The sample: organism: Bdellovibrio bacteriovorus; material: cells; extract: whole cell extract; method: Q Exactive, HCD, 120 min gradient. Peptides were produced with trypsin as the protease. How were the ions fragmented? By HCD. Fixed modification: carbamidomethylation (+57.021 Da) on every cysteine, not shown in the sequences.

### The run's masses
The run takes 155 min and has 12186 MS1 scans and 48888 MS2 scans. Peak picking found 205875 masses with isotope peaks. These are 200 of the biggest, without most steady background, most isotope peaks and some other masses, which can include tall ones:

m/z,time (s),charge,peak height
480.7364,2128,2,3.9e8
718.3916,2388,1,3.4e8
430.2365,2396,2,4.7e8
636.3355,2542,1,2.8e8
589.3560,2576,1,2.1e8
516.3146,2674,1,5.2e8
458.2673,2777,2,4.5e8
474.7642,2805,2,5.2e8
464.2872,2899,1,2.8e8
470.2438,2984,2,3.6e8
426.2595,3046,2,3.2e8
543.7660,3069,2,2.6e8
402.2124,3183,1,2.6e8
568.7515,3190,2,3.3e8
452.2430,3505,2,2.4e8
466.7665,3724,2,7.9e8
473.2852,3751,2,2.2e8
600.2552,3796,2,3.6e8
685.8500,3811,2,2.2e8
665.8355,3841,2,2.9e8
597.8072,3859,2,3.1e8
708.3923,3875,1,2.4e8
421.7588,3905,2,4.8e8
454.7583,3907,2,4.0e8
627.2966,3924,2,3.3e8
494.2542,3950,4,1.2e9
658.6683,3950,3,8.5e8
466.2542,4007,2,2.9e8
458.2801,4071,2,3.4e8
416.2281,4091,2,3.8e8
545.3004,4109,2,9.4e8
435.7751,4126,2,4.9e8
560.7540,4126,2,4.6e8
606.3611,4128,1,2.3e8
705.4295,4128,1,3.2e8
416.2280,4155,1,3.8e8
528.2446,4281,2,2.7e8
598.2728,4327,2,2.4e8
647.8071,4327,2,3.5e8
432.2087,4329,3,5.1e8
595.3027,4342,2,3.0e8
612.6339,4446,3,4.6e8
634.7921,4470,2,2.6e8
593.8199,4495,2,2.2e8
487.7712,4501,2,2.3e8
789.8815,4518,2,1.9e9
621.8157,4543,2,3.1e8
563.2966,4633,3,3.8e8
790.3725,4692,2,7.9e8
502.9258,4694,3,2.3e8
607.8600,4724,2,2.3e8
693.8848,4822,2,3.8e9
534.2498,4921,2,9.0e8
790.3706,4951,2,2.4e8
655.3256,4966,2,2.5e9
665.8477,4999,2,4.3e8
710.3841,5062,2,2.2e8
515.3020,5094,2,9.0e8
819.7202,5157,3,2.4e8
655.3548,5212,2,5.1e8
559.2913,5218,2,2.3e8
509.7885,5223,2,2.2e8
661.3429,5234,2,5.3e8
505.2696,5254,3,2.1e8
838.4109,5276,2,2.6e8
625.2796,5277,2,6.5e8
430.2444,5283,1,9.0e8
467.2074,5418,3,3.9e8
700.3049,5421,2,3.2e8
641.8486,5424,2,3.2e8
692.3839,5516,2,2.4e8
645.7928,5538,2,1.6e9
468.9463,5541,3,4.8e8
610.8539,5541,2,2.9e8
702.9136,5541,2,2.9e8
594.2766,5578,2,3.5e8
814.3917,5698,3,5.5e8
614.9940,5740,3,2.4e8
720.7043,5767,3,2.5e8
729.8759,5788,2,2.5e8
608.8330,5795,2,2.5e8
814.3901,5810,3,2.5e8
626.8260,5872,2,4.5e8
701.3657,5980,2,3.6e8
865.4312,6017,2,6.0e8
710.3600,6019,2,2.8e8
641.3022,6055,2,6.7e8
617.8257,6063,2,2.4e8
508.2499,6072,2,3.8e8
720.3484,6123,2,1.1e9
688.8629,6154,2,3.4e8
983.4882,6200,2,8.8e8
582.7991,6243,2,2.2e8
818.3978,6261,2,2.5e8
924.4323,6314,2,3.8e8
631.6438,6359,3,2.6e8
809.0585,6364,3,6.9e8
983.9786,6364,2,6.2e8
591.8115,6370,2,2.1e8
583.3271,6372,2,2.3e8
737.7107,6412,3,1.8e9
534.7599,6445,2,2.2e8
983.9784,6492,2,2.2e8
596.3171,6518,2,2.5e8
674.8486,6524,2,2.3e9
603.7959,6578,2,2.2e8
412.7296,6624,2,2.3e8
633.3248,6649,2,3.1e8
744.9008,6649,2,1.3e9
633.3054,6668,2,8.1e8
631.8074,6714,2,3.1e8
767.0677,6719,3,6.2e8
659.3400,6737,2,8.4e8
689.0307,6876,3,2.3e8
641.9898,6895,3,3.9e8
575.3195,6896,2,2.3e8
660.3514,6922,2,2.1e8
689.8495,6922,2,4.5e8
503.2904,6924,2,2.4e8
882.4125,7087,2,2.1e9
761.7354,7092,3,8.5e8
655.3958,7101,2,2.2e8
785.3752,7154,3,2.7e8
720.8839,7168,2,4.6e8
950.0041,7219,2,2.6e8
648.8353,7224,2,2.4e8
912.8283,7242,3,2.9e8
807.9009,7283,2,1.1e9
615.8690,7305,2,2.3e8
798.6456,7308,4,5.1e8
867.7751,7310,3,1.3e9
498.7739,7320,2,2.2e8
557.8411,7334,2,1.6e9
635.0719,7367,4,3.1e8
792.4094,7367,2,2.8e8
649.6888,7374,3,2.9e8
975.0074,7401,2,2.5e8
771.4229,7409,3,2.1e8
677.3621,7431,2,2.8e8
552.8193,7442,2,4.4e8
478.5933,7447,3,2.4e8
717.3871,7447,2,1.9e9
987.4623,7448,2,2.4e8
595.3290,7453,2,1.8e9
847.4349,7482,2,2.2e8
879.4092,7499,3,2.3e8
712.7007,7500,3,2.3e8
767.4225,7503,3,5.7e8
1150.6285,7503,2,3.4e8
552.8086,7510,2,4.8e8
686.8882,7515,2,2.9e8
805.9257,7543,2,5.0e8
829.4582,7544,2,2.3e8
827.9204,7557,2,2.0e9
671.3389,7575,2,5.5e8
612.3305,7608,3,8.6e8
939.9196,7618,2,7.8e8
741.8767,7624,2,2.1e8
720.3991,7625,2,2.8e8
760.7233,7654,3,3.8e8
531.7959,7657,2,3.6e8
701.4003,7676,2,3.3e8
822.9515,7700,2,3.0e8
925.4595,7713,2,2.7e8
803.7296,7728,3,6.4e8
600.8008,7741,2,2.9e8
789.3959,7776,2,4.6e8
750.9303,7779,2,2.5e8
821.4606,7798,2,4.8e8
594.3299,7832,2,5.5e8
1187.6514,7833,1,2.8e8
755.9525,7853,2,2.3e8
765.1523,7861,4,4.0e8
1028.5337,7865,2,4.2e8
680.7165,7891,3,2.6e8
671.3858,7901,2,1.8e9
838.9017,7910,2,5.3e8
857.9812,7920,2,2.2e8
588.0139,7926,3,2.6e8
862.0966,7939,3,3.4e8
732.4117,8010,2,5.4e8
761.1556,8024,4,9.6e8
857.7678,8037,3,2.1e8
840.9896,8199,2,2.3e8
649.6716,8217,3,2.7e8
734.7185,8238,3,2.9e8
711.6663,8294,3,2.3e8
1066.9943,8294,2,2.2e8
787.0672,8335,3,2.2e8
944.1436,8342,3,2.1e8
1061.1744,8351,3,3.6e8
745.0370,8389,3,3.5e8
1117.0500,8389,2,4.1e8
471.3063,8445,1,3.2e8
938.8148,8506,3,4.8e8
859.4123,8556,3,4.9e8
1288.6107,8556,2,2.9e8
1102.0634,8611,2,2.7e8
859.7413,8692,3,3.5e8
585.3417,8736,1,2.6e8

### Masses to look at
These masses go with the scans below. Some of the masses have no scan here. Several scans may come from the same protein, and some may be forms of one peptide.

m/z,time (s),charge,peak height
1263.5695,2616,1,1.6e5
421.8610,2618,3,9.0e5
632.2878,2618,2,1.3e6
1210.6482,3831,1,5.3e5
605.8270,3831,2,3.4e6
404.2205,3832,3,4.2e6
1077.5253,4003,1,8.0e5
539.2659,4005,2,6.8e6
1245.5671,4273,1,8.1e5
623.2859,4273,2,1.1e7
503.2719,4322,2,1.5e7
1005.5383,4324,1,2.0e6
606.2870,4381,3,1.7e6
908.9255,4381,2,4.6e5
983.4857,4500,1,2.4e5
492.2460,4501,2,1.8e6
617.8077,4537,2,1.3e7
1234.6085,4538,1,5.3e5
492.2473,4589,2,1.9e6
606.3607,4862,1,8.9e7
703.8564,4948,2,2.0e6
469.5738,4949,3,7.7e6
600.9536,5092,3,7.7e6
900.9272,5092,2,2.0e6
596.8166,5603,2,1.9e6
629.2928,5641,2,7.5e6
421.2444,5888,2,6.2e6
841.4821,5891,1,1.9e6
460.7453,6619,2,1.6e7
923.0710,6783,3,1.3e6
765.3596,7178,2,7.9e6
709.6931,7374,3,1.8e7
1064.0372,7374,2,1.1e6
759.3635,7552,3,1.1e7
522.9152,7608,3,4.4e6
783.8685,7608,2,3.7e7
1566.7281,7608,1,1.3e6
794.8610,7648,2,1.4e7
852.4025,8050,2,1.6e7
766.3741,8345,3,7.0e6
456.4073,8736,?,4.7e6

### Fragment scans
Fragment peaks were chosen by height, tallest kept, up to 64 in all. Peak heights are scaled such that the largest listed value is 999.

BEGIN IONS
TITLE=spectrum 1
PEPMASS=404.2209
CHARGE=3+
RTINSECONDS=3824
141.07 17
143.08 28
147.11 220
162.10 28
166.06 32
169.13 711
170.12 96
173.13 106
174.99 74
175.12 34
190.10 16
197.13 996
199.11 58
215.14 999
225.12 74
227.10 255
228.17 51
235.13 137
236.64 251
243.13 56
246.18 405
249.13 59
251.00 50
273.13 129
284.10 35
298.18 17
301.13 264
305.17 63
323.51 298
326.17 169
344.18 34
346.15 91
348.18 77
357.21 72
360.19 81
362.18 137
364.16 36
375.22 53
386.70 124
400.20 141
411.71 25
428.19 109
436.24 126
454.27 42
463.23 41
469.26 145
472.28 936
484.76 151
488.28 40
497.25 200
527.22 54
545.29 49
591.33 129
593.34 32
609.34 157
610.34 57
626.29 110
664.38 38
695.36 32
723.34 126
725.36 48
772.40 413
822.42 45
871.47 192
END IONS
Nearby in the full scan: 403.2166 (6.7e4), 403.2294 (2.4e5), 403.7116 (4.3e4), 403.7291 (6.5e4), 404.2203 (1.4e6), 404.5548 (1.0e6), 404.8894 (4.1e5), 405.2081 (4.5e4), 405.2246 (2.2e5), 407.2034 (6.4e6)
Labelled peaks: 147.11 y1, 246.18 y2, 375.22 y3, 472.28 y4, 236.64 y4^2+, 305.17 y5^2+, 772.40 y6, 386.70 y6^2+, 871.47 y7, 436.24 y7^2+, 484.76 y8^2+, 323.51 y8^3+, 243.13 b2, 228.17 y2-H2O, 357.21 y3-H2O, 454.27 y4-H2O, 591.33 y5-H2O, 225.12 b2-H2O, 215.14 a2, 169.13 internal PV-CO, 197.13 internal PV, 199.11 internal PE-CO, 227.10 internal PE, 273.13 internal YH-CO, 301.13 internal YH, 326.17 internal PEV, 346.15 internal HPE-H2O, 360.19 internal PVY, 364.16 internal HPE, 400.20 internal VYH, 463.23 internal HPEV, 497.25 internal PVYH, 723.34 internal PVYHPE
Suggested sequence: EIPVYHPEVK
Confidence in the match: 99%
Could also be: none close
Protein: Peptidyl-dipeptidase (dcp, Q6MII6)

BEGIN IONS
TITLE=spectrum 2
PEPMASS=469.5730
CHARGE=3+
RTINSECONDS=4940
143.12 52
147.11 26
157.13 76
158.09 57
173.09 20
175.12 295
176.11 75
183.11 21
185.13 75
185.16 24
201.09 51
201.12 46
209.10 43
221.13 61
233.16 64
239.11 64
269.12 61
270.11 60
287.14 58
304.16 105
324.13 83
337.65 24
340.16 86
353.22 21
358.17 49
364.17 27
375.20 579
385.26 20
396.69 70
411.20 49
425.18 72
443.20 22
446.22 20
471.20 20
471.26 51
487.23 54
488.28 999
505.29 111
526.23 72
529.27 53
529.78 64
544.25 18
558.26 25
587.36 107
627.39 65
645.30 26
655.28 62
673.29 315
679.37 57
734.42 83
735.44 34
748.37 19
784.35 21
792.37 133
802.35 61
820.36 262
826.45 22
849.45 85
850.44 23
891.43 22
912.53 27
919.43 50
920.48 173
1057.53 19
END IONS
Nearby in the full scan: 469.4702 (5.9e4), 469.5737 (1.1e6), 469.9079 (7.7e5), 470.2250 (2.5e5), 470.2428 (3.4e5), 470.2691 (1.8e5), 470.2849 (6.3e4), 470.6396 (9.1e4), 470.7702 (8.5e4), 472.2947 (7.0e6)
Labelled peaks: 175.12 y1, 304.16 y2, 375.20 y3, 488.28 y4, 587.36 y5, 734.42 y6, 849.45 y7, 920.48 y8, 1057.53 y9, 529.27 y9^2+, 487.23 b4, 558.26 b5, 673.29 b6, 820.36 b7, 919.43 b8, 158.09 y1-NH3, 287.14 y2-NH3, 358.17 y3-NH3, 471.26 y4-NH3, 655.28 b6-H2O, 802.35 b7-H2O, 221.13 a2, 645.30 a6, 792.37 a7, 891.43 a8, 157.13 internal LA-CO, 173.09 internal AE-CO, 185.13 internal LA, 201.09 internal AE, 209.10 internal HA, 239.11 internal TH, 324.13 internal HAD, 340.16 internal TTH, 411.20 internal TTHA, 425.18 internal THAD, 471.20 internal HADF, 529.78 y9^2+ 13C
Suggested sequence: FTTHADFVLAER
Confidence in the match: 99%
Could also be: none close
Protein: Peptidyl-dipeptidase (dcp, Q6MII6)

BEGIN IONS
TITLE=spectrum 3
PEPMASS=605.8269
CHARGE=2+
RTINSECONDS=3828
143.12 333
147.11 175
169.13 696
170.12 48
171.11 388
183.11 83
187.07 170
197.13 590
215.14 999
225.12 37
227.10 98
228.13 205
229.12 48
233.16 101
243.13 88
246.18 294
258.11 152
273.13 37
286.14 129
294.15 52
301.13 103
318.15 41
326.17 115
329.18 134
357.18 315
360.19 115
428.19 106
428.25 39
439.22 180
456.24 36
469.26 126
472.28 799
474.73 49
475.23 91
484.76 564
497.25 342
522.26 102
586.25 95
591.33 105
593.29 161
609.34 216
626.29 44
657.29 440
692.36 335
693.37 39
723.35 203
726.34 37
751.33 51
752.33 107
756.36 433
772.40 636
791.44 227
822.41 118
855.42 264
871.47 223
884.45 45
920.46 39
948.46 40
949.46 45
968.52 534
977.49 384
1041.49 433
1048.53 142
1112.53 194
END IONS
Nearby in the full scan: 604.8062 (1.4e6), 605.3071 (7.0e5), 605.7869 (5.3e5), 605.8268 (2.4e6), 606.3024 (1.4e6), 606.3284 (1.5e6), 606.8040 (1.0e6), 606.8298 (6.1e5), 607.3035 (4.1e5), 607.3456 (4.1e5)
The same neutral mass as scan 1, in a different charge state and at about the same time. The peaks in common include scan 1's b2, y1, y2, y4, y6, y7 and y8^2+.
Labelled peaks: 147.11 y1, 246.18 y2, 472.28 y4, 609.34 y5, 772.40 y6, 871.47 y7, 968.52 y8, 484.76 y8^2+, 243.13 b2, 591.33 y5-H2O, 225.12 b2-H2O, 215.14 a2, 326.17 internal PEV, 360.19 internal PVY, 497.25 internal PVYH, 723.35 internal PVYHPE
Suggested sequence: EIPVYHPEVK
Confidence in the match: 99%
Could also be: none close
Protein: Peptidyl-dipeptidase (dcp, Q6MII6)

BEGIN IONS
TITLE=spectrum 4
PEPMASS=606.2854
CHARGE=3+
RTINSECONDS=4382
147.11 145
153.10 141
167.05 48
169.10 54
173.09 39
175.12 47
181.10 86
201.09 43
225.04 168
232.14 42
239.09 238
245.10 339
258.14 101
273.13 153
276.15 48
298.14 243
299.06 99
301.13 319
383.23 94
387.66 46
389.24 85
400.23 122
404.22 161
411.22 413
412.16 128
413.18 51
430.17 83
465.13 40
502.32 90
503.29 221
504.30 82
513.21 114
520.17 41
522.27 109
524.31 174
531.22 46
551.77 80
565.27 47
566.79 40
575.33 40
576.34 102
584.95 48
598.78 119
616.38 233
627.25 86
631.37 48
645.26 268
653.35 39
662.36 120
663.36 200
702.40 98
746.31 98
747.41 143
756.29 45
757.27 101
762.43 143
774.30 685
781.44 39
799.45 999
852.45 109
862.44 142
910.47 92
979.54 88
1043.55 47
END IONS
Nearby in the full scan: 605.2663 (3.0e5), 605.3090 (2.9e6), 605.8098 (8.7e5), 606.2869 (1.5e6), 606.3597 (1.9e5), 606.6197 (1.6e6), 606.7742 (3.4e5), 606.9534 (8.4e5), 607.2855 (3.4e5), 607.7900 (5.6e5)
Labelled peaks: 147.11 y1, 276.15 y2, 389.24 y3, 502.32 y4, 631.37 y5, 702.40 y6, 799.45 y7, 400.23 y7^2+, 1043.55 y9, 522.27 y9^2+, 301.13 b2, 430.17 b3, 531.22 b4, 645.26 b5, 774.30 b6, 387.66 b6^2+, 258.14 y2-H2O, 781.44 y7-H2O, 979.54 y9-CH4SO, 412.16 b3-H2O, 513.21 b4-H2O, 627.25 b5-H2O, 756.29 b6-H2O, 757.27 b6-NH3, 273.13 a2, 746.31 a6, 584.95 p-CH4SO^3+, 169.10 internal PA, 173.09 internal AE-CO, 201.09 internal AE, 245.10 internal PM[Oxidation], 298.14 internal PAE, 411.22 internal PAEL, 524.31 internal PAELI, 653.35 internal PAELIE
Suggested sequence: HYETNEPM[Oxidation]PAELIEK
Confidence in the match: 99%
Could also be: none close
Protein: Peptidyl-dipeptidase (dcp, Q6MII6)

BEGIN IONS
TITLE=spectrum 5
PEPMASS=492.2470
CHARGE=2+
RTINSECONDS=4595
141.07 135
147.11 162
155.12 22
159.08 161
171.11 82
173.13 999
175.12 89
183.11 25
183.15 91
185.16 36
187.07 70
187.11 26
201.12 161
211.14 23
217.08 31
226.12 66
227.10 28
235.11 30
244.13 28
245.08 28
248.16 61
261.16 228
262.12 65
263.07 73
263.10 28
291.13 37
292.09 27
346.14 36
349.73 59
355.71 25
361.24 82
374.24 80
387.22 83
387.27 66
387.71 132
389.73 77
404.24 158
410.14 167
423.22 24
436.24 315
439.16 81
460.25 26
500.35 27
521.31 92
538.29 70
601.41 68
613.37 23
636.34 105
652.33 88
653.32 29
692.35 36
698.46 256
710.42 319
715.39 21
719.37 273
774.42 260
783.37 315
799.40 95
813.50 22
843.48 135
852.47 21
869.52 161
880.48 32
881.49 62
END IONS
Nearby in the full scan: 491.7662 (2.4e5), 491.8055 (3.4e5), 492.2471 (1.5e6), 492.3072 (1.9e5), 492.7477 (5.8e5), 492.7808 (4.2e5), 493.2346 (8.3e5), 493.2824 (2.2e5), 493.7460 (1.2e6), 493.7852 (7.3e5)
Labelled peaks: 147.11 y1, 261.16 y2, 374.24 y3, 521.31 y4, 636.34 y5, 783.37 y6, 201.12 b2, 244.13 y2-NH3, 719.37 y6-CH4SO, 183.11 b2-H2O, 173.13 a2, 460.25 p-CH4SO^2+, 410.14 internal M[Oxidation]DF
Suggested sequence: TVM[Oxidation]DFLNK
Confidence in the match: 99%
Could also be: none close
Protein: Peptidyl-dipeptidase (dcp, Q6MII6)

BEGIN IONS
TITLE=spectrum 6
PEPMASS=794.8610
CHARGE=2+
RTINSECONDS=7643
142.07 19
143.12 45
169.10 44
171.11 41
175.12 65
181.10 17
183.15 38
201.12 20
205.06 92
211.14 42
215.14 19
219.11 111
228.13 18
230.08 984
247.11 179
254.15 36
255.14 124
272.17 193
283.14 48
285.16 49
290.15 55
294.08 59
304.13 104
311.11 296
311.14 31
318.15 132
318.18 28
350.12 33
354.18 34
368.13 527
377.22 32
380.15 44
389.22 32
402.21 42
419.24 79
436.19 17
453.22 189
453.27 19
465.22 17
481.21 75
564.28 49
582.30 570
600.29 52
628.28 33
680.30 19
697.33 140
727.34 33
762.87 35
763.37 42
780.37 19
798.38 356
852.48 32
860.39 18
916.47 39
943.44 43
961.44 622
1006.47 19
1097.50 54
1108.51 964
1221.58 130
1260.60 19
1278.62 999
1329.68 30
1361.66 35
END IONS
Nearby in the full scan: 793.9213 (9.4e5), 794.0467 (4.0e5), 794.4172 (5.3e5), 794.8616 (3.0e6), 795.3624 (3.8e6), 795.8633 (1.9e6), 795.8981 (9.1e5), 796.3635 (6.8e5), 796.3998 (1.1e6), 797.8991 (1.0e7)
Labelled peaks: 175.12 y1, 272.17 y2, 419.24 y3, 582.30 y4, 697.33 y5, 798.38 y6, 961.44 y7, 1108.51 y8, 1221.58 y9, 1278.62 y10, 311.11 b2, 368.13 b3, 481.21 b4, 628.28 b5, 255.14 y2-NH3, 402.21 y3-NH3, 680.30 y5-NH3, 780.37 y6-H2O, 943.44 y7-H2O, 1260.60 y10-H2O, 1361.66 y11-CH4SO, 247.11 b2-CH4SO, 304.13 b3-CH4SO, 350.12 b3-H2O, 564.28 b5-CH4SO, 727.34 b6-CH4SO, 453.22 a4, 600.29 a5, 762.87 p-CH4SO^2+, 143.12 internal GL-CO, 171.11 internal GL, 205.06 internal M[Oxidation]G, 283.14 internal FY-CO, 311.14 internal FY, 318.15 internal M[Oxidation]GL, 318.18 internal GLF, 380.15 internal YTD, 465.22 internal M[Oxidation]GLF, 763.37 p-CH4SO^2+ 13C
Suggested sequence: YM[Oxidation]GLFYTDYFPR
Confidence in the match: 99%
Could also be: none close
Protein: Peptidyl-dipeptidase (dcp, Q6MII6)

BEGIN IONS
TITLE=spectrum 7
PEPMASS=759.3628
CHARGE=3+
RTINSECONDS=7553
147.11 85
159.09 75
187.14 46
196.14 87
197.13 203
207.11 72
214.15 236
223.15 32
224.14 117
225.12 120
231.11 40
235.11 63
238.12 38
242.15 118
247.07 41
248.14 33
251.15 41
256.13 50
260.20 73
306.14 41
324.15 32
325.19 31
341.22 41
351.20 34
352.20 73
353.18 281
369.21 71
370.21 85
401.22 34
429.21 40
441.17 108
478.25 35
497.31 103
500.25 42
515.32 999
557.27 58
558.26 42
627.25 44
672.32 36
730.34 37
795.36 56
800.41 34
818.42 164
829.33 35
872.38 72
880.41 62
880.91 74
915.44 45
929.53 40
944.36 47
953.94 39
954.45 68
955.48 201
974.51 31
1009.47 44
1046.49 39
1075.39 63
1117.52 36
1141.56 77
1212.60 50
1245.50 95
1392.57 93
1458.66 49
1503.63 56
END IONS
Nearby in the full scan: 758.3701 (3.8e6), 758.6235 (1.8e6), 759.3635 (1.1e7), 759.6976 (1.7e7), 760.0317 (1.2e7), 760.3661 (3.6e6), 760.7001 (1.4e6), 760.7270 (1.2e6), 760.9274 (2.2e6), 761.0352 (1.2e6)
Labelled peaks: 147.11 y1, 260.20 y2, 515.32 y5, 955.48 y9, 478.25 y9^2+, 1141.56 y10, 1212.60 y11, 672.32 y12^2+, 795.36 y14^2+, 880.41 y16^2+, 953.94 y17^2+, 242.15 b2, 370.21 b3, 818.42 b7, 1458.66 b12, 497.31 y5-H2O, 1009.47 y18-NH3^2+, 224.14 b2-H2O, 225.12 b2-NH3, 352.20 b3-H2O, 353.18 b3-NH3, 500.25 b4-NH3, 557.27 b5-NH3, 800.41 b7-H2O, 915.44 b8-H2O, 1046.49 b9-H2O, 1117.52 b10-H2O, 872.38 b15-H2O^2+, 214.15 a2, 238.12 internal PGT-H2O, 247.07 internal MD, 256.13 internal PGT, 324.15 internal WH, 369.21 internal PGTI, 441.17 internal HSTD, 159.09 immonium W, 880.91 y16^2+ 13C, 954.45 y17^2+ 13C
Suggested sequence: QLQFGLMDMAWHSTDPGTIK
Confidence in the match: 99%
Could also be: none close
Protein: Peptidyl-dipeptidase (dcp, Q6MII6)

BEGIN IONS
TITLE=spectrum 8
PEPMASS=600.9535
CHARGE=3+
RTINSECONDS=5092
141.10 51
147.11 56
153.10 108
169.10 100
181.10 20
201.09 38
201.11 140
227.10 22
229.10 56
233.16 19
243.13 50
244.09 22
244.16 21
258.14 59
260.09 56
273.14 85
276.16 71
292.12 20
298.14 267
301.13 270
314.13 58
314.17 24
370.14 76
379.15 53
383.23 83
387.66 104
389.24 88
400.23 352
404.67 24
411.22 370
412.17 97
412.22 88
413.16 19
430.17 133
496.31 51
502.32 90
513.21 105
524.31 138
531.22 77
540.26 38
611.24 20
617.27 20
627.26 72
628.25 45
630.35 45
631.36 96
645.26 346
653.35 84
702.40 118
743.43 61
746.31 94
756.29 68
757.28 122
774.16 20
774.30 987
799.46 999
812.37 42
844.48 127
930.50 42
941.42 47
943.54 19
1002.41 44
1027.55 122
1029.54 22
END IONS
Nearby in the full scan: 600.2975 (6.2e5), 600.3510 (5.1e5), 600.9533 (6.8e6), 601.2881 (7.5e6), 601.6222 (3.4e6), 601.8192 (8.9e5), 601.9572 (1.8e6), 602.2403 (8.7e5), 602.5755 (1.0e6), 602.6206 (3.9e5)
Compared with scan 4, this peptide measures about 16.00 Da lighter. The peaks in common include that scan's y1, y2, y3, y4, y5, y6, y7 and y7^2+. Moved by the same mass: scan 4's y9 to 1027.55.
Labelled peaks: 147.11 y1, 276.16 y2, 389.24 y3, 502.32 y4, 631.36 y5, 702.40 y6, 799.46 y7, 400.23 y7^2+, 930.50 y8, 1027.55 y9, 301.13 b2, 430.17 b3, 531.22 b4, 645.26 b5, 774.30 b6, 387.66 b6^2+, 258.14 y2-H2O, 513.21 b4-H2O, 314.13 b5-H2O^2+, 756.29 b6-H2O, 757.28 b6-NH3, 379.15 b6-NH3^2+, 273.14 a2, 617.27 a5, 746.31 a6, 141.10 internal PA-CO, 169.10 internal PA, 201.09 internal AE, 201.11 internal PM-CO, 227.10 internal EP, 229.10 internal PM, 243.13 internal EL, 244.09 internal NE, 298.14 internal PAE, 314.17 internal AEL, 411.22 internal PAEL, 524.31 internal PAELI, 653.35 internal PAELIE
Suggested sequence: HYETNEPMPAELIEK
Confidence in the match: 99%
Could also be: none close
Protein: Peptidyl-dipeptidase (dcp, Q6MII6)

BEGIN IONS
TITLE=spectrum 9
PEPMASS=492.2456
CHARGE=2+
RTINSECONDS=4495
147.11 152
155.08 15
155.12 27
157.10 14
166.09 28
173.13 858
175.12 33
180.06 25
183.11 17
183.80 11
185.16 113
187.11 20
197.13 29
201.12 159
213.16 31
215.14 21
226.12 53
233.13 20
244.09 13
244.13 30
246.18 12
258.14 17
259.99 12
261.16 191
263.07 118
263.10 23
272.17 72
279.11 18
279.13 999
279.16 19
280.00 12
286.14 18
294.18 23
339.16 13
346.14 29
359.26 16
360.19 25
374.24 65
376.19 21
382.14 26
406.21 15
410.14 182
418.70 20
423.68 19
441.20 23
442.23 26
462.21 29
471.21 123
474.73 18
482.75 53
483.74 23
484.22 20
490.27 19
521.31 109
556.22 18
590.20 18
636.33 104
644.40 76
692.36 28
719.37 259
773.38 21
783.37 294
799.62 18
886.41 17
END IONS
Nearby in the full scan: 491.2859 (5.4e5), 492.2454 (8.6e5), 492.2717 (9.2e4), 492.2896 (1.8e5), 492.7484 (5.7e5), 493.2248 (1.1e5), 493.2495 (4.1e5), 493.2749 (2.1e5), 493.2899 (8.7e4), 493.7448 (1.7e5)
Same precursor as scan 5, but 2 min earlier. Recurring here: that scan's b2, y1, y2, y3, y4, y5 and y6.
Labelled peaks: 147.11 y1, 261.16 y2, 374.24 y3, 521.31 y4, 636.33 y5, 783.37 y6, 201.12 b2, 244.13 y2-NH3, 719.37 y6-CH4SO, 183.11 b2-H2O, 773.38 b7-CH4SO, 173.13 a2, 263.07 internal M[Oxidation]D, 263.10 internal DF, 376.19 internal DFL, 410.14 internal M[Oxidation]DF
Suggested sequence: TVM[Oxidation]DFLNK
Confidence in the match: 99%
Could also be: none close
Protein: Peptidyl-dipeptidase (dcp, Q6MII6)

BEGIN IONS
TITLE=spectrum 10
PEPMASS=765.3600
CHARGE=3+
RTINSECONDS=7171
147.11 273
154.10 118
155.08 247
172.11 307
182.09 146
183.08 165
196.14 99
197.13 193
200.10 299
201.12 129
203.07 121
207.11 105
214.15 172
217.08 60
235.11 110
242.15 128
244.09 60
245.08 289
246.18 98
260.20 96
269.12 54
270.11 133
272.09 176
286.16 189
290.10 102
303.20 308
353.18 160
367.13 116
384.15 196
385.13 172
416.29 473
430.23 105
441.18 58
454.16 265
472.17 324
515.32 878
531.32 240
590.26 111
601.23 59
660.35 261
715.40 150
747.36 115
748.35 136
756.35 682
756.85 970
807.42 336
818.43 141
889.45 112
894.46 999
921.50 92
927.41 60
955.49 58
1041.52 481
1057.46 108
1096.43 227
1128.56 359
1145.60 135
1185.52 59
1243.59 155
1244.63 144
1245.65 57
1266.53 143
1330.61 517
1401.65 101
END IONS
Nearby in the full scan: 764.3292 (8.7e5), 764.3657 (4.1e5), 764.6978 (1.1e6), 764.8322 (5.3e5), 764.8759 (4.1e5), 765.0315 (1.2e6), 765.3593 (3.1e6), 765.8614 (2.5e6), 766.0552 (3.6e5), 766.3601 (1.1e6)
Labelled peaks: 147.11 y1, 260.20 y2, 515.32 y5, 818.43 y8, 955.49 y9, 242.15 b2, 201.12 y4-NH3^2+, 353.18 b3-H2O, 214.15 a2
Suggested sequence: QLQ[Deamidated]FGLMDM[Oxidation]AWHSTDPGTIK selected as M+1
Confidence in the match: 40%
Could also be: Q[Deamidated]LQFGLMDM[Oxidation]AWHSTDPGTIK selected as M+1 (10%)
Protein: Peptidyl-dipeptidase (dcp, Q6MII6), if the peptide is right

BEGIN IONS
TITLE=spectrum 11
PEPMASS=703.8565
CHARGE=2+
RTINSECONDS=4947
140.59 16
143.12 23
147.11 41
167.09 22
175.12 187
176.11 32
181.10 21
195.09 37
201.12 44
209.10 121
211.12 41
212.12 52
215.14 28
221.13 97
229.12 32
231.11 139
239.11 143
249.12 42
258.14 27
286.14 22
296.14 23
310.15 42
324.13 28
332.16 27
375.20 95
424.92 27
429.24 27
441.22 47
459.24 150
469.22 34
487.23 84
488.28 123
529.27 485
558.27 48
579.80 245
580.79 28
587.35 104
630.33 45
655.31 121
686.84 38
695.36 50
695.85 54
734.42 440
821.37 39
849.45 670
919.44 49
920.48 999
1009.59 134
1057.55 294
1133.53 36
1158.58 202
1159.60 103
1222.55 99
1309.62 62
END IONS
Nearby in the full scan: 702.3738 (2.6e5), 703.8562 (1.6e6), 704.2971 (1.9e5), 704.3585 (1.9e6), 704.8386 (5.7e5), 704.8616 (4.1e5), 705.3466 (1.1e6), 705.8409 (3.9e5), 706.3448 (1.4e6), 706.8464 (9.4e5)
Same neutral mass as scan 2, at another charge and at about the same time. Recurring here: scan 2's y3, y4, y5, y6, y7, y8, y9 and y9^2+.
Labelled peaks: 175.12 y1, 375.20 y3, 488.28 y4, 587.35 y5, 734.42 y6, 849.45 y7, 920.48 y8, 1057.55 y9, 529.27 y9^2+, 1158.58 y10, 579.80 y10^2+, 630.33 y11^2+, 249.12 b2, 487.23 b4, 558.27 b5, 919.44 b8, 231.11 b2-H2O, 332.16 b3-H2O, 469.22 b4-H2O, 221.13 a2, 459.24 a4, 209.10 internal HA, 211.12 internal TH-CO, 239.11 internal TH, 310.15 internal THA
Suggested sequence: FTTHADFVLAER
Confidence in the match: 99%
Could also be: none close
Protein: Peptidyl-dipeptidase (dcp, Q6MII6)

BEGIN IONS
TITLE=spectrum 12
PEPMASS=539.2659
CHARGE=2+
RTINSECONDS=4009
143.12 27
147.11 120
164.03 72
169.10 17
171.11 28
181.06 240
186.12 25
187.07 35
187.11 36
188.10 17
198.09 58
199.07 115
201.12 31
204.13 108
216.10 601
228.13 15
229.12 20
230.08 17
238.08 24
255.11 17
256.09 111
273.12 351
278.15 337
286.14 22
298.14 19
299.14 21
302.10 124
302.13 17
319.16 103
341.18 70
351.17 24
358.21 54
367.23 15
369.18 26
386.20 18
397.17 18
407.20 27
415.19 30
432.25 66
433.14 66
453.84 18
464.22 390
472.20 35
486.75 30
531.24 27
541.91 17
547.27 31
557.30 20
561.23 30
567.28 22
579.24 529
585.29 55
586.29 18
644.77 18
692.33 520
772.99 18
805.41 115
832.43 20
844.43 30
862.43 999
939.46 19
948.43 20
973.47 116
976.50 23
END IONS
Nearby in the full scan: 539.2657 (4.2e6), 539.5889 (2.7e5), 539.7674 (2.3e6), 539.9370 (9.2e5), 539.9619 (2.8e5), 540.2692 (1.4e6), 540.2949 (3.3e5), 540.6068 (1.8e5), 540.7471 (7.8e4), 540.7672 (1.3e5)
Labelled peaks: 147.11 y1, 278.15 y2, 407.20 y3, 464.22 y4, 579.24 y5, 692.33 y6, 805.41 y7, 862.43 y8, 216.10 b2, 273.12 b3, 386.20 b4, 561.23 y5-H2O, 844.43 y8-H2O, 973.47 y9-NH3, 486.75 y9-H2O^2+, 198.09 b2-H2O, 199.07 b2-NH3, 255.11 b3-H2O, 256.09 b3-NH3, 369.18 b4-NH3, 188.10 a2, 358.21 a4, 187.07 internal GE, 201.12 internal ID-CO, 229.12 internal ID, 286.14 internal IDG, 302.10 internal DGE, 433.14 internal DGEM
Suggested sequence: SQGLIDGEMK
Confidence in the match: 99%
Could also be: none close
Protein: Peptidyl-dipeptidase (dcp, Q6MII6)
Probably mixed in: LGGDDGKTEVVDIDGK [z=3] - 171.11 b2, 204.13 y2, 228.13 b3, 319.16 y3, 432.25 y4, 547.27 y5

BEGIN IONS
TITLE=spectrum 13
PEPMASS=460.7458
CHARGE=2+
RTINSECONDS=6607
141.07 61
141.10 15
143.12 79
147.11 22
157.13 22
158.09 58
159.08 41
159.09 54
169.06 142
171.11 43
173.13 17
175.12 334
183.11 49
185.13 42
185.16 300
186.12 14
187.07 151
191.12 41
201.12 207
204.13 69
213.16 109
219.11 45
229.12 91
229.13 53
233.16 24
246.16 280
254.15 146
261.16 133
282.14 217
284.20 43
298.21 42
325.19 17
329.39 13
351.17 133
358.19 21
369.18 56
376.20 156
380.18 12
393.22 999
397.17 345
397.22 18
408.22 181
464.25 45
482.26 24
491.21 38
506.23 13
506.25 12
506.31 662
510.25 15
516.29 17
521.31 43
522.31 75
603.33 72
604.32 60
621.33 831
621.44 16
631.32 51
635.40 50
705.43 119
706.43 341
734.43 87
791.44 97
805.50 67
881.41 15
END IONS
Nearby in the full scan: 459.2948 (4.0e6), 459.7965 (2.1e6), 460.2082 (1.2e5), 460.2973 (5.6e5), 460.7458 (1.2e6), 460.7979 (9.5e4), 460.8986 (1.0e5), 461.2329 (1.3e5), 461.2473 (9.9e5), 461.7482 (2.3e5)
Labelled peaks: 175.12 y1, 246.16 y2, 393.22 y3, 506.31 y4, 621.33 y5, 734.43 y6, 791.44 y7, 187.07 b2, 158.09 y1-NH3, 229.13 y2-NH3, 376.20 y3-NH3, 603.33 y5-H2O, 169.06 b2-H2O, 282.14 b3-H2O, 397.17 b4-H2O, 510.25 b5-H2O, 159.08 a2, 143.12 internal GL-CO, 171.11 internal GL, 191.12 internal FA-CO, 201.12 internal LD-CO, 219.11 internal FA, 229.12 internal LD
Suggested sequence: EGLDIFAR
Confidence in the match: 70%
Could also be: EGLDLFAR (25%)
The I/L forms fit the peaks equally well.
Protein: Peptidyl-dipeptidase (dcp, Q6MII6)
Probably mixed in: IVALIFGGK [z=2] - 147.11 y1, 204.13 y2, 213.16 b2, 261.16 y3, 284.20 b3, 408.22 y4, 521.31 y5, 705.43 y7

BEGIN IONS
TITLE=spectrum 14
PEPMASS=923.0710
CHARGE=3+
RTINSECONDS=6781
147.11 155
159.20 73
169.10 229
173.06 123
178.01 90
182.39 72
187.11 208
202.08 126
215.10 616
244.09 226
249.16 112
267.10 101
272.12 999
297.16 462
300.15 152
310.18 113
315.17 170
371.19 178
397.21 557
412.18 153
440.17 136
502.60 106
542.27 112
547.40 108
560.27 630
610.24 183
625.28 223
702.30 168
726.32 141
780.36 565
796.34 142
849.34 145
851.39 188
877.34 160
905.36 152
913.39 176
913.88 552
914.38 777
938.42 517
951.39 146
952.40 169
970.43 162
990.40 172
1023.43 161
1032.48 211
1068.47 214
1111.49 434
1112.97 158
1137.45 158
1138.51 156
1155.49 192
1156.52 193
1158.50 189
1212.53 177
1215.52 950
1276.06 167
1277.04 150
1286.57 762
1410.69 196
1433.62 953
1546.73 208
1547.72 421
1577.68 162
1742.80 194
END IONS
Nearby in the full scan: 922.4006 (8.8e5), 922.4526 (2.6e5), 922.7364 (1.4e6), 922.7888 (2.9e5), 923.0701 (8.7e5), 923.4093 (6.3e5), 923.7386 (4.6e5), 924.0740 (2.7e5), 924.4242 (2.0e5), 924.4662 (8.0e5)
Labelled peaks: 147.11 y1, 310.18 y2, 397.21 y3, 560.27 y4, 780.36 y6, 851.39 y7, 938.42 y8, 1158.50 y10, 1215.52 y11, 1286.57 y12, 1433.62 y13, 1546.73 y14, 1111.49 y20^2+, 1276.06 y24^2+, 215.10 b2, 272.12 b3, 610.24 b12^2+, 914.38 b18^2+, 542.27 y4-H2O, 440.17 b5-NH3, 187.11 a2, 173.06 internal DG, 202.08 internal NS, 244.09 internal DGA, 1547.72 y14 13C
Suggested sequence: VDGANSSCSFGHIFAGGYSAGYYSYK selected as M+2
Confidence in the match: 99%
Could also be: none close
Protein: Peptidyl-dipeptidase (dcp, Q6MII6)

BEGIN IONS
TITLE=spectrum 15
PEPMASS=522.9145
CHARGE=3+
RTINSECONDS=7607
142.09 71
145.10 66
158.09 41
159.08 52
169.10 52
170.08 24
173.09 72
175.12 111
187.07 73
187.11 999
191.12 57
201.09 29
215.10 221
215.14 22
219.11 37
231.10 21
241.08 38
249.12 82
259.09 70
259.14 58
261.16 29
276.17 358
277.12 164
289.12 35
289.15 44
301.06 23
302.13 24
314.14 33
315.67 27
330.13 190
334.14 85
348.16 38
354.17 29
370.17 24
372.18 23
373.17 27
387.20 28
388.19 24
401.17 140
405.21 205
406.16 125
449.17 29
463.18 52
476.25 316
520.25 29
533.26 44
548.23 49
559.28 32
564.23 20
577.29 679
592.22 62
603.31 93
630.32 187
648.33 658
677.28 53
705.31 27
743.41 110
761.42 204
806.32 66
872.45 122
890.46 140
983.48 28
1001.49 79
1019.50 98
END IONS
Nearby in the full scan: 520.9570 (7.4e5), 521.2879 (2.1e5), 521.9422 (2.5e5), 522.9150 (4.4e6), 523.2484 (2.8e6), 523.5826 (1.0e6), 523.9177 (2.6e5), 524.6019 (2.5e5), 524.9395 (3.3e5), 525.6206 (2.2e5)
Labelled peaks: 175.12 y1, 276.17 y2, 405.21 y3, 476.25 y4, 577.29 y5, 289.15 y5^2+, 648.33 y6, 761.42 y7, 890.46 y8, 1019.50 y9, 215.10 b2, 330.13 b3, 401.17 b4, 548.23 b5, 677.28 b6, 806.32 b7, 158.09 y1-NH3, 259.14 y2-NH3, 387.20 y3-H2O, 559.28 y5-H2O, 630.32 y6-H2O, 315.67 y6-H2O^2+, 743.41 y7-H2O, 872.45 y8-H2O, 1001.49 y9-H2O, 187.11 a2, 302.13 a3, 373.17 a4, 145.10 internal AT-CO, 159.08 internal DA-CO, 173.09 internal AT, 187.07 internal DA, 191.12 internal AF-CO, 201.09 internal AE, 219.11 internal AF, 231.10 internal ET, 241.08 internal EE-H2O, 249.12 internal FE-CO, 259.09 internal EE, 277.12 internal FE, 334.14 internal DAF, 348.16 internal AFE, 354.17 internal EEL-H2O, 372.18 internal EEL, 406.16 internal FEE, 463.18 internal DAFE
Suggested sequence: DVDAFEELATAETR
Confidence in the match: 99%
Could also be: none close
Protein: Peptidyl-dipeptidase (dcp, Q6MII6)

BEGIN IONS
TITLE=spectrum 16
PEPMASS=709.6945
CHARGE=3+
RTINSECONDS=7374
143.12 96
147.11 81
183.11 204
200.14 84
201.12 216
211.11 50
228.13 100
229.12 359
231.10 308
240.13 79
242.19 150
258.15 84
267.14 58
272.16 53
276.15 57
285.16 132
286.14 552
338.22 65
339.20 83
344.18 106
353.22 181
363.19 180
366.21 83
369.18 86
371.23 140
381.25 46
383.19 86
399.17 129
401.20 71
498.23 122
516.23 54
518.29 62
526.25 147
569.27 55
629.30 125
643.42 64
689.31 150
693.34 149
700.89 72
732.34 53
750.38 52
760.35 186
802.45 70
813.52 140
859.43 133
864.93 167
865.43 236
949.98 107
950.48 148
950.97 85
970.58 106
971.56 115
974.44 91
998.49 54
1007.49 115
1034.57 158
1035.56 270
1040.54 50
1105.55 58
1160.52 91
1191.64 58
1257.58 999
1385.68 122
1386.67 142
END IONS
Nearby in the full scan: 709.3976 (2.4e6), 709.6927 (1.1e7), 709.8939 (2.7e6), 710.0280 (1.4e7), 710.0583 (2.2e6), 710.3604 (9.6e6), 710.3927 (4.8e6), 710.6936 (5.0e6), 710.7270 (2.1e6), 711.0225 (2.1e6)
Labelled peaks: 147.11 y1, 276.15 y2, 363.19 y3, 526.25 y4, 689.31 y5, 760.35 y6, 859.43 y7, 974.44 y8, 1160.52 y9, 1257.58 y10, 1385.68 y11, 693.34 y11^2+, 864.93 y14^2+, 949.98 y16^2+, 1007.49 y17^2+, 229.12 b2, 286.14 b3, 998.49 y17-H2O^2+, 211.11 b2-H2O, 201.12 a2, 258.15 a3, 231.10 internal TE, 242.19 internal IK, 272.16 internal GLT, 344.18 internal LTE, 353.22 internal EIK-H2O, 371.23 internal EIK, 399.17 internal PWD, 401.20 internal GLTE, 569.27 internal PWDVA, 732.34 internal PWDVAY, 865.43 y14^2+ 13C, 950.48 y16^2+ 13C, 1386.67 y11 13C
Suggested sequence: LDGLTEIKPWDVAYYSEK
Confidence in the match: 99%
Could also be: none close
Protein: Peptidyl-dipeptidase (dcp, Q6MII6)

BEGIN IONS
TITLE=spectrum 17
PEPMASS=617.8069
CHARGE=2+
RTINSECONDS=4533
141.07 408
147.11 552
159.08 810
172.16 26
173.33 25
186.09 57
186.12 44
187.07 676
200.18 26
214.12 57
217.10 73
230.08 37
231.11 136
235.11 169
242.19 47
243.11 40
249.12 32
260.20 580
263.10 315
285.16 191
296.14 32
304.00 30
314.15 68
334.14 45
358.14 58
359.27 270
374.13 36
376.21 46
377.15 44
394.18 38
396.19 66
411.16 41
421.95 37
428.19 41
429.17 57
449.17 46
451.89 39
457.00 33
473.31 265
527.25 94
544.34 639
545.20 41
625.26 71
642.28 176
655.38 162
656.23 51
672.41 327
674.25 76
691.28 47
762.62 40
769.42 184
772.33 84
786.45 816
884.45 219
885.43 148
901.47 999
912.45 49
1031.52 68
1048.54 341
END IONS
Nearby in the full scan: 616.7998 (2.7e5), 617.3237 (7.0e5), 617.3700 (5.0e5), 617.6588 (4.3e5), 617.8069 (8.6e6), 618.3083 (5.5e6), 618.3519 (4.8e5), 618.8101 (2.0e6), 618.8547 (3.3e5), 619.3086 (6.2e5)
Labelled peaks: 147.11 y1, 260.20 y2, 359.27 y3, 473.31 y4, 544.34 y5, 672.41 y6, 786.45 y7, 901.47 y8, 1048.54 y9, 187.07 b2, 334.14 b3, 242.19 y2-H2O, 655.38 y6-NH3, 769.42 y7-NH3, 884.45 y8-NH3, 1031.52 y9-NH3, 545.20 b5-H2O, 159.08 a2, 186.09 internal AN, 186.12 internal NV-CO, 214.12 internal NV, 230.08 internal DN, 235.11 internal FD-CO, 243.11 internal NQ, 263.10 internal FD, 285.16 internal ANV, 314.15 internal NQA, 358.14 internal DNQ, 377.15 internal FDN, 428.19 internal NQAN, 429.17 internal DNQA
Suggested sequence: GEFDNQANVLK
Confidence in the match: 99%
Could also be: none close
Protein: Peptidyl-dipeptidase (dcp, Q6MII6)

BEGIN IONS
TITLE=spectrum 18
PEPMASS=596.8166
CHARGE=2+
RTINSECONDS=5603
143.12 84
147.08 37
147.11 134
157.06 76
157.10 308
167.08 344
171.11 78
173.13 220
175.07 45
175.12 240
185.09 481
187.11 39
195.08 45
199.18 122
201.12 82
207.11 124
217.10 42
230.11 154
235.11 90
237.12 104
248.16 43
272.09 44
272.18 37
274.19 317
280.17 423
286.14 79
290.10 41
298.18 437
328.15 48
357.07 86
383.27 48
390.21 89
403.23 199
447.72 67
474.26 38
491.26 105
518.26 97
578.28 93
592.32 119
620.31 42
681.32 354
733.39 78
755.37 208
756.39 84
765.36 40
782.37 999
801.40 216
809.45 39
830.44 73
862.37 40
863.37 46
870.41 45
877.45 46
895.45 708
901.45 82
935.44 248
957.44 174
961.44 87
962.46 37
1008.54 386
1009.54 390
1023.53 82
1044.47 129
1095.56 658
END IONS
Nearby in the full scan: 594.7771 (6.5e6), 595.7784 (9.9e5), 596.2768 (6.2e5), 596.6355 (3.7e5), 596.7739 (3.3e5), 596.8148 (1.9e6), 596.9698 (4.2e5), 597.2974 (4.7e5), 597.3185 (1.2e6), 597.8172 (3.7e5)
Labelled peaks: 175.12 y1, 274.19 y2, 403.23 y3, 518.26 y4, 681.32 y5, 782.37 y6, 895.45 y7, 1008.54 y8, 1095.56 y9, 185.09 b2, 298.18 b3, 877.45 y7-H2O, 167.08 b2-H2O, 280.17 b3-H2O, 157.10 a2, 173.13 internal SL-CO, 201.12 internal SL, 1009.54 y8 13C
Suggested sequence: PSLLTYDEVR
Confidence in the match: 99%
Could also be: none close
Protein: Peptidyl-dipeptidase (dcp, Q6MII6)

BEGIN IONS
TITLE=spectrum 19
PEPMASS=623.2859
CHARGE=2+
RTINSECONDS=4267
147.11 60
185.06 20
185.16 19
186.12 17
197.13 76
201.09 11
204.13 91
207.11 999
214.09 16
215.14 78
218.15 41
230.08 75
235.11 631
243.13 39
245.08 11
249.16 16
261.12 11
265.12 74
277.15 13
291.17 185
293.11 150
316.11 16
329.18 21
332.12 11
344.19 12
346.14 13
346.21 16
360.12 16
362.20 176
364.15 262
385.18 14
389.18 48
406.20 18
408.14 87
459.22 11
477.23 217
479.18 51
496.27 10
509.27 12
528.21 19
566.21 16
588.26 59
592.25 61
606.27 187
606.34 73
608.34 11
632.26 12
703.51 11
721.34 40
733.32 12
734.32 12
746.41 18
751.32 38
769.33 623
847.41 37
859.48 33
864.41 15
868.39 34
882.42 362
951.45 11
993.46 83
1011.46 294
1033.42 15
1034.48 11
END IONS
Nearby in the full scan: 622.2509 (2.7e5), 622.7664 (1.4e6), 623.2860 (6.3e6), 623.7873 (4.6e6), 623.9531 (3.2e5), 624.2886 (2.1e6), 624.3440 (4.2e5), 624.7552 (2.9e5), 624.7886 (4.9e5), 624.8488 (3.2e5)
Labelled peaks: 147.11 y1, 204.13 y2, 291.17 y3, 362.20 y4, 606.27 y6, 882.42 y8, 1011.46 y9, 235.11 b2, 364.15 b3, 477.23 b4, 769.33 b6, 186.12 y2-H2O, 344.19 y4-H2O, 588.26 y6-H2O, 864.41 y8-H2O, 993.46 y9-H2O, 346.14 b3-H2O, 459.22 b4-H2O, 751.32 b6-H2O, 207.11 a2, 215.14 internal EI-CO, 243.13 internal EI, 245.08 internal ED, 249.16 internal IY-CO, 265.12 internal YE-CO, 277.15 internal IY, 293.11 internal YE, 316.11 internal EDA, 406.20 internal YEI, 408.14 internal YED, 479.18 internal YEDA
Suggested sequence: AYEIYEDASGK
Confidence in the match: 99%
Could also be: none close
Protein: Peptidyl-dipeptidase (dcp, Q6MII6)
Probably mixed in: DNFM[Oxidation]DPYQAK [z=2] - 218.15 y2, 230.08 b2, 346.21 y3, 509.27 y4, 721.34 y6, 868.39 y7

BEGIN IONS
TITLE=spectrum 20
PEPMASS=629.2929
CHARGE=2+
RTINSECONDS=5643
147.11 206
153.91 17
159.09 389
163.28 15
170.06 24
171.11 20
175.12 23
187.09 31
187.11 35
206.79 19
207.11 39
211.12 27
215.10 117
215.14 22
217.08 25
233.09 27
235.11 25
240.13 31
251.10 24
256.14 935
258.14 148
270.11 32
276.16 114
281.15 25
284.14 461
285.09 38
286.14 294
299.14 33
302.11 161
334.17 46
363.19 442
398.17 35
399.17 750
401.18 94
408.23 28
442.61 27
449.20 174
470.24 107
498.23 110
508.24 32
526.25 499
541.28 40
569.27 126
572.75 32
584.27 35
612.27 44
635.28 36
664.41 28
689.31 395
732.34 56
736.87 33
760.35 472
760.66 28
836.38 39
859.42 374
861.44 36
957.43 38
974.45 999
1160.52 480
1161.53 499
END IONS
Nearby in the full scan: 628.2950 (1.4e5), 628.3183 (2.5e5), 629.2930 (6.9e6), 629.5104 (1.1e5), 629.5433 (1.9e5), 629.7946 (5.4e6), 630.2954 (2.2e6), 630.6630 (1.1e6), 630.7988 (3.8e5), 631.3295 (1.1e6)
Relative to scan 16, the neutral mass is about 869.49 Da lighter. Recurring here: that scan's y2, y3, y4, y5, y6, y7, y8 and y9.
Labelled peaks: 147.11 y1, 276.16 y2, 363.19 y3, 526.25 y4, 689.31 y5, 760.35 y6, 859.42 y7, 974.45 y8, 1160.52 y9, 284.14 b2, 399.17 b3, 498.23 b4, 569.27 b5, 732.34 b6, 258.14 y2-H2O, 508.24 y4-H2O, 256.14 a2, 470.24 a4, 171.11 internal VA, 187.11 internal DV-CO, 207.11 internal AY-CO, 215.10 internal DV, 217.08 internal SE, 235.11 internal AY, 251.10 internal YS, 286.14 internal DVA, 302.11 internal WD, 334.17 internal VAY, 398.17 internal AYY, 401.18 internal WDV, 449.20 internal DVAY, 159.09 immonium W, 1161.53 y9 13C
Suggested sequence: PWDVAYYSEK
Confidence in the match: 99%
Could also be: none close
Protein: Peptidyl-dipeptidase (dcp, Q6MII6)

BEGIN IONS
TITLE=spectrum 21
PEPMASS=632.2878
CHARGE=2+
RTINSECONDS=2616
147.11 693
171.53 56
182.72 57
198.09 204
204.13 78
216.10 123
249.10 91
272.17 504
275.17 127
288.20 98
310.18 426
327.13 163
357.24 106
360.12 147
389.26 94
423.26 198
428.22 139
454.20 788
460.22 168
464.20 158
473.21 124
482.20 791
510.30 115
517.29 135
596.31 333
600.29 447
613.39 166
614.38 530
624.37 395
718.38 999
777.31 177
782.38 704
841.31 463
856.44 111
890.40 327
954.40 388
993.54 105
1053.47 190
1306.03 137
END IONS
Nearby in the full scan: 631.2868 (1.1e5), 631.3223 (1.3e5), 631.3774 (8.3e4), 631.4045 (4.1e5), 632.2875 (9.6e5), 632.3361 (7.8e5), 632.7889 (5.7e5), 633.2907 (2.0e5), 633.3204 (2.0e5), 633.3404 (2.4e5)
Labelled peaks: 147.11 y1, 310.18 y2, 423.26 y3, 782.38 y6, 460.22 y7^2+, 216.10 b3, 482.20 b5, 841.31 b8, 954.40 b9, 718.38 y6-CH4SO, 428.22 y7-CH4SO^2+, 198.09 b3-H2O, 327.13 b4-H2O, 464.20 b5-H2O, 890.40 b9-CH4SO, 1053.47 b10-CH4SO, 454.20 a5, 600.29 p-CH4SO^2+, 360.12 internal PM[Oxidation]D, 473.21 internal PM[Oxidation]DL
Suggested sequence: GGTEHPM[Oxidation]DLYK
Confidence in the match: 99%
Could also be: none close
Protein: Peptidyl-dipeptidase (dcp, Q6MII6)

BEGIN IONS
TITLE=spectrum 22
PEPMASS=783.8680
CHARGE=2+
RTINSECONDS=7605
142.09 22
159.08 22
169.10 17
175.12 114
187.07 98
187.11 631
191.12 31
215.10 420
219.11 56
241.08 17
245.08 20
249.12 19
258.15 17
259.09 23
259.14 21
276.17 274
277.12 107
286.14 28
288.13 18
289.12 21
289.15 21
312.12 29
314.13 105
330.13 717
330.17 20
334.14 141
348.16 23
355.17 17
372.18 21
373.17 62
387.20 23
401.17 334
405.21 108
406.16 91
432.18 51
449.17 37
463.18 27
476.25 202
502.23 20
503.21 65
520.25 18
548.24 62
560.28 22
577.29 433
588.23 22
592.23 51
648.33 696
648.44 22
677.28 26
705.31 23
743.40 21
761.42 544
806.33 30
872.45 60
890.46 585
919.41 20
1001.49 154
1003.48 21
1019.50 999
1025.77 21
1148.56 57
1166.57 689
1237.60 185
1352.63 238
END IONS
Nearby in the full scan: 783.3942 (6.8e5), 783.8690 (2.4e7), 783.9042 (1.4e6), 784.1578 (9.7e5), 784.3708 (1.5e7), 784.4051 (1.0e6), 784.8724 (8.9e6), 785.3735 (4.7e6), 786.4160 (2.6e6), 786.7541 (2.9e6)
Same neutral mass as scan 15, at another charge and at about the same time. Shared peaks include scan 15's y2, y3, y4, y5, y6, y7, y8 and y9.
Labelled peaks: 175.12 y1, 276.17 y2, 405.21 y3, 476.25 y4, 577.29 y5, 648.33 y6, 761.42 y7, 890.46 y8, 1019.50 y9, 1166.57 y10, 1237.60 y11, 1352.63 y12, 215.10 b2, 330.13 b3, 401.17 b4, 548.24 b5, 677.28 b6, 806.33 b7, 919.41 b8, 259.14 y2-NH3, 387.20 y3-H2O, 743.40 y7-H2O, 872.45 y8-H2O, 1001.49 y9-H2O, 1148.56 y10-H2O, 312.12 b3-H2O, 187.11 a2, 373.17 a4, 159.08 internal DA-CO, 187.07 internal DA, 191.12 internal AF-CO, 219.11 internal AF, 241.08 internal EE-H2O, 249.12 internal FE-CO, 259.09 internal EE, 277.12 internal FE, 286.14 internal VDA, 334.14 internal DAF, 348.16 internal AFE, 372.18 internal EEL, 406.16 internal FEE, 463.18 internal DAFE
Suggested sequence: DVDAFEELATAETR
Confidence in the match: 99%
Could also be: none close
Protein: Peptidyl-dipeptidase (dcp, Q6MII6)

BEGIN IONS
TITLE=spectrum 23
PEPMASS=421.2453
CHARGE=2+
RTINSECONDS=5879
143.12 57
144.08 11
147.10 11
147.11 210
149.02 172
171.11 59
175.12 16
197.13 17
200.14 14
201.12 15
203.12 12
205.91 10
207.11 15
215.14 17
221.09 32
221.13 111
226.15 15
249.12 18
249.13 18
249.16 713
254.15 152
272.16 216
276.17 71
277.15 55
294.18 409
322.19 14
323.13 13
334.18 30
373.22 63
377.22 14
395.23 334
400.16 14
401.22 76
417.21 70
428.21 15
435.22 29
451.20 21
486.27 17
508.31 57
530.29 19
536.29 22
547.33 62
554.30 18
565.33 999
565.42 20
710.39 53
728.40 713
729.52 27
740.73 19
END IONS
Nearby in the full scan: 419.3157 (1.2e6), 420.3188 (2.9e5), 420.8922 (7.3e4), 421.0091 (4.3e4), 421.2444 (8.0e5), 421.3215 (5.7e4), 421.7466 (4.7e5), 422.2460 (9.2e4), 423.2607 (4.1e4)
Labelled peaks: 147.11 y1, 294.18 y2, 395.23 y3, 508.31 y4, 565.33 y5, 728.40 y6, 277.15 b2, 334.18 b3, 276.17 y2-H2O, 377.22 y3-H2O, 547.33 y5-H2O, 710.39 y6-H2O, 530.29 b5-H2O, 249.16 a2, 143.12 internal GL-CO, 171.11 internal GL, 197.13 internal LT-H2O, 215.14 internal LT, 221.09 internal YG, 221.13 internal TF-CO, 249.12 internal TF, 254.15 internal GLT-H2O, 272.16 internal GLT, 435.22 internal YGLT
Suggested sequence: LYGLTFK
Confidence in the match: 99%
Could also be: none close
Protein: Peptidyl-dipeptidase (dcp, Q6MII6)

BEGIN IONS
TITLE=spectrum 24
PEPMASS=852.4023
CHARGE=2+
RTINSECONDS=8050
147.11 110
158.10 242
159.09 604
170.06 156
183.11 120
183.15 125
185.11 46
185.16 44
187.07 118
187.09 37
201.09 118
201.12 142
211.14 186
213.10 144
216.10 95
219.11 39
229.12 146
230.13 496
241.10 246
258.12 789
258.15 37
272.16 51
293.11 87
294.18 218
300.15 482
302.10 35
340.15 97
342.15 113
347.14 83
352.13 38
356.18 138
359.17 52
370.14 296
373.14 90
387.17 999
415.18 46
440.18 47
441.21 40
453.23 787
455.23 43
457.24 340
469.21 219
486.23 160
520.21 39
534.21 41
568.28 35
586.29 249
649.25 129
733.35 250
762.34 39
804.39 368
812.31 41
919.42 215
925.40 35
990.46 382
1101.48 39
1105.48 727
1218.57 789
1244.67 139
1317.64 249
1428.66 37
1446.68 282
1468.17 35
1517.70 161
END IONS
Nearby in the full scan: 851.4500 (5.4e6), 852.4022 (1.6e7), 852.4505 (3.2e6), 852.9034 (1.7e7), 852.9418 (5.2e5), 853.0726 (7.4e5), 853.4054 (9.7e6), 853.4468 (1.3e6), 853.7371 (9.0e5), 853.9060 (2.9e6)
Labelled peaks: 147.11 y1, 294.18 y2, 457.24 y3, 586.29 y4, 733.35 y5, 804.39 y6, 919.42 y7, 990.46 y8, 1105.48 y9, 1218.57 y10, 1317.64 y11, 1446.68 y12, 258.12 b2, 387.17 b3, 486.23 b4, 568.28 y4-H2O, 1428.66 y12-H2O, 230.13 a2, 359.17 a3, 187.07 internal DA, 201.09 internal AE, 201.12 internal EV-CO, 219.11 internal AF, 229.12 internal EV, 293.11 internal EY, 300.15 internal AEV, 302.10 internal DAD, 373.14 internal DADA, 415.18 internal LDAD, 440.18 internal FEY, 159.09 immonium W
Suggested sequence: WAEVLDADAFEYFK
Confidence in the match: 99%
Could also be: none close
Protein: Peptidyl-dipeptidase (dcp, Q6MII6)

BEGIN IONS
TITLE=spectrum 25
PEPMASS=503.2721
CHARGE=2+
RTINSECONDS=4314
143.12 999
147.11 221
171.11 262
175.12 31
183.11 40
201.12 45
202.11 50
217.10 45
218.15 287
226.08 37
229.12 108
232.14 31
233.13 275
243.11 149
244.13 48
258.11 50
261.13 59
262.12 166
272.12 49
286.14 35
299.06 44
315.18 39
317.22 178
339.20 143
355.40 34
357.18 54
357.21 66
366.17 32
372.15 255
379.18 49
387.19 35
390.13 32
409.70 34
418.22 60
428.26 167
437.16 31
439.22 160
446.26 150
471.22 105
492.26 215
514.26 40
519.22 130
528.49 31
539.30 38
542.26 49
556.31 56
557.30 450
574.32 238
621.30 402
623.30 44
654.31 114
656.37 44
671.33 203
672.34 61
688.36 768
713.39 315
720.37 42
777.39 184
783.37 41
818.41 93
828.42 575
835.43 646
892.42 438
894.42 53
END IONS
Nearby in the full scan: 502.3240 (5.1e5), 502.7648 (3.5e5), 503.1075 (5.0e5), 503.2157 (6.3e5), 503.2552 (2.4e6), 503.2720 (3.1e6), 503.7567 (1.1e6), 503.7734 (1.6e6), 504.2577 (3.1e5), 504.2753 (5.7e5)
Labelled peaks: 147.11 y1, 218.15 y2, 317.22 y3, 446.26 y4, 574.32 y5, 688.36 y6, 835.43 y7, 418.22 y7^2+, 171.11 b2, 201.12 y2-NH3, 556.31 y5-H2O, 671.33 y6-NH3, 409.70 y7-NH3^2+, 143.12 a2, 229.12 internal EV, 243.11 internal NQ, 258.11 internal QE, 262.12 internal FN, 357.18 internal QEV, 372.15 internal NQE, 471.22 internal NQEV, 519.22 internal FNQE
Suggested sequence: GLFNQEVAK
Confidence in the match: 99%
Could also be: none close
Protein: Peptidyl-dipeptidase (dcp, Q6MII6)

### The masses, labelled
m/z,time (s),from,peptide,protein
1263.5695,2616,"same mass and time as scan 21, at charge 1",GGTEHPM[Oxidation]DLYK,dcp
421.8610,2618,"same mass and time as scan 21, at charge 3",GGTEHPM[Oxidation]DLYK,dcp
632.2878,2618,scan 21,GGTEHPM[Oxidation]DLYK,dcp
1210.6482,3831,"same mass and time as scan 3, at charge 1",EIPVYHPEVK,dcp
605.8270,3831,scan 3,EIPVYHPEVK,dcp
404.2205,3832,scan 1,EIPVYHPEVK,dcp
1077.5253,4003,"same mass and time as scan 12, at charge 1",SQGLIDGEMK,dcp
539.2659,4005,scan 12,SQGLIDGEMK,dcp
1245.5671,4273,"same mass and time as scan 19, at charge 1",AYEIYEDASGK,dcp
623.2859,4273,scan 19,AYEIYEDASGK,dcp
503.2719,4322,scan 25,GLFNQEVAK,dcp
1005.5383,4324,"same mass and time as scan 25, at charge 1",GLFNQEVAK,dcp
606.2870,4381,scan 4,HYETNEPM[Oxidation]PAELIEK,dcp
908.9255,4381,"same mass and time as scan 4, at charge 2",HYETNEPM[Oxidation]PAELIEK,dcp
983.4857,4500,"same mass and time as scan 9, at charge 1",TVM[Oxidation]DFLNK,dcp
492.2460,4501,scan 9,TVM[Oxidation]DFLNK,dcp
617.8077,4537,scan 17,GEFDNQANVLK,dcp
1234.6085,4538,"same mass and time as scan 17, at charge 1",GEFDNQANVLK,dcp
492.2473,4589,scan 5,TVM[Oxidation]DFLNK,dcp
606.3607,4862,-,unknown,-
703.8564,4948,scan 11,FTTHADFVLAER,dcp
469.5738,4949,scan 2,FTTHADFVLAER,dcp
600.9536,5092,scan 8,HYETNEPMPAELIEK,dcp
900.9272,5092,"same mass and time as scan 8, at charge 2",HYETNEPMPAELIEK,dcp
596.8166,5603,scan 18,PSLLTYDEVR,dcp
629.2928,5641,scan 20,PWDVAYYSEK,dcp
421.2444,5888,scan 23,LYGLTFK,dcp
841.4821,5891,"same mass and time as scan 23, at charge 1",LYGLTFK,dcp
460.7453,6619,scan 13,EGLDIFAR (I or L uncertain),dcp
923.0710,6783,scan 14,VDGANSSCSFGHIFAGGYSAGYYSYK selected as M+2,dcp
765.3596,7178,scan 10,QLQ[Deamidated]FGLMDM[Oxidation]AWHSTDPGTIK selected as M+1 (only a guess),"dcp, if the peptide is right"
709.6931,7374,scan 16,LDGLTEIKPWDVAYYSEK,dcp
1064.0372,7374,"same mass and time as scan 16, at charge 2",LDGLTEIKPWDVAYYSEK,dcp
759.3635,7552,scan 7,QLQFGLMDMAWHSTDPGTIK,dcp
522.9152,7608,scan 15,DVDAFEELATAETR,dcp
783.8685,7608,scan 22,DVDAFEELATAETR,dcp
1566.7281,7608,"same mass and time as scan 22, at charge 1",DVDAFEELATAETR,dcp
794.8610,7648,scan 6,YM[Oxidation]GLFYTDYFPR,dcp
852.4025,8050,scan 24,WAEVLDADAFEYFK,dcp
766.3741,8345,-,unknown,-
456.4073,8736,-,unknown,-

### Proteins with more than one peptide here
- Scans 1, 2, 3, 4, 5, 6, 7, 8, 9, 11, 12, 13, 14, 15, 16, 17, 18, 19, 20, 21, 22, 23, 24 and 25: 19 peptides of Peptidyl-dipeptidase (dcp, Q6MII6). These scans cover residues 253-263, 277-288, 295-302, 325-342, 375-381, 385-417, 431-440, 458-467, 514-536, 552-585, 590-629, 632-640 and 650-660 of its 679 residues. Scan 10 may belong here too.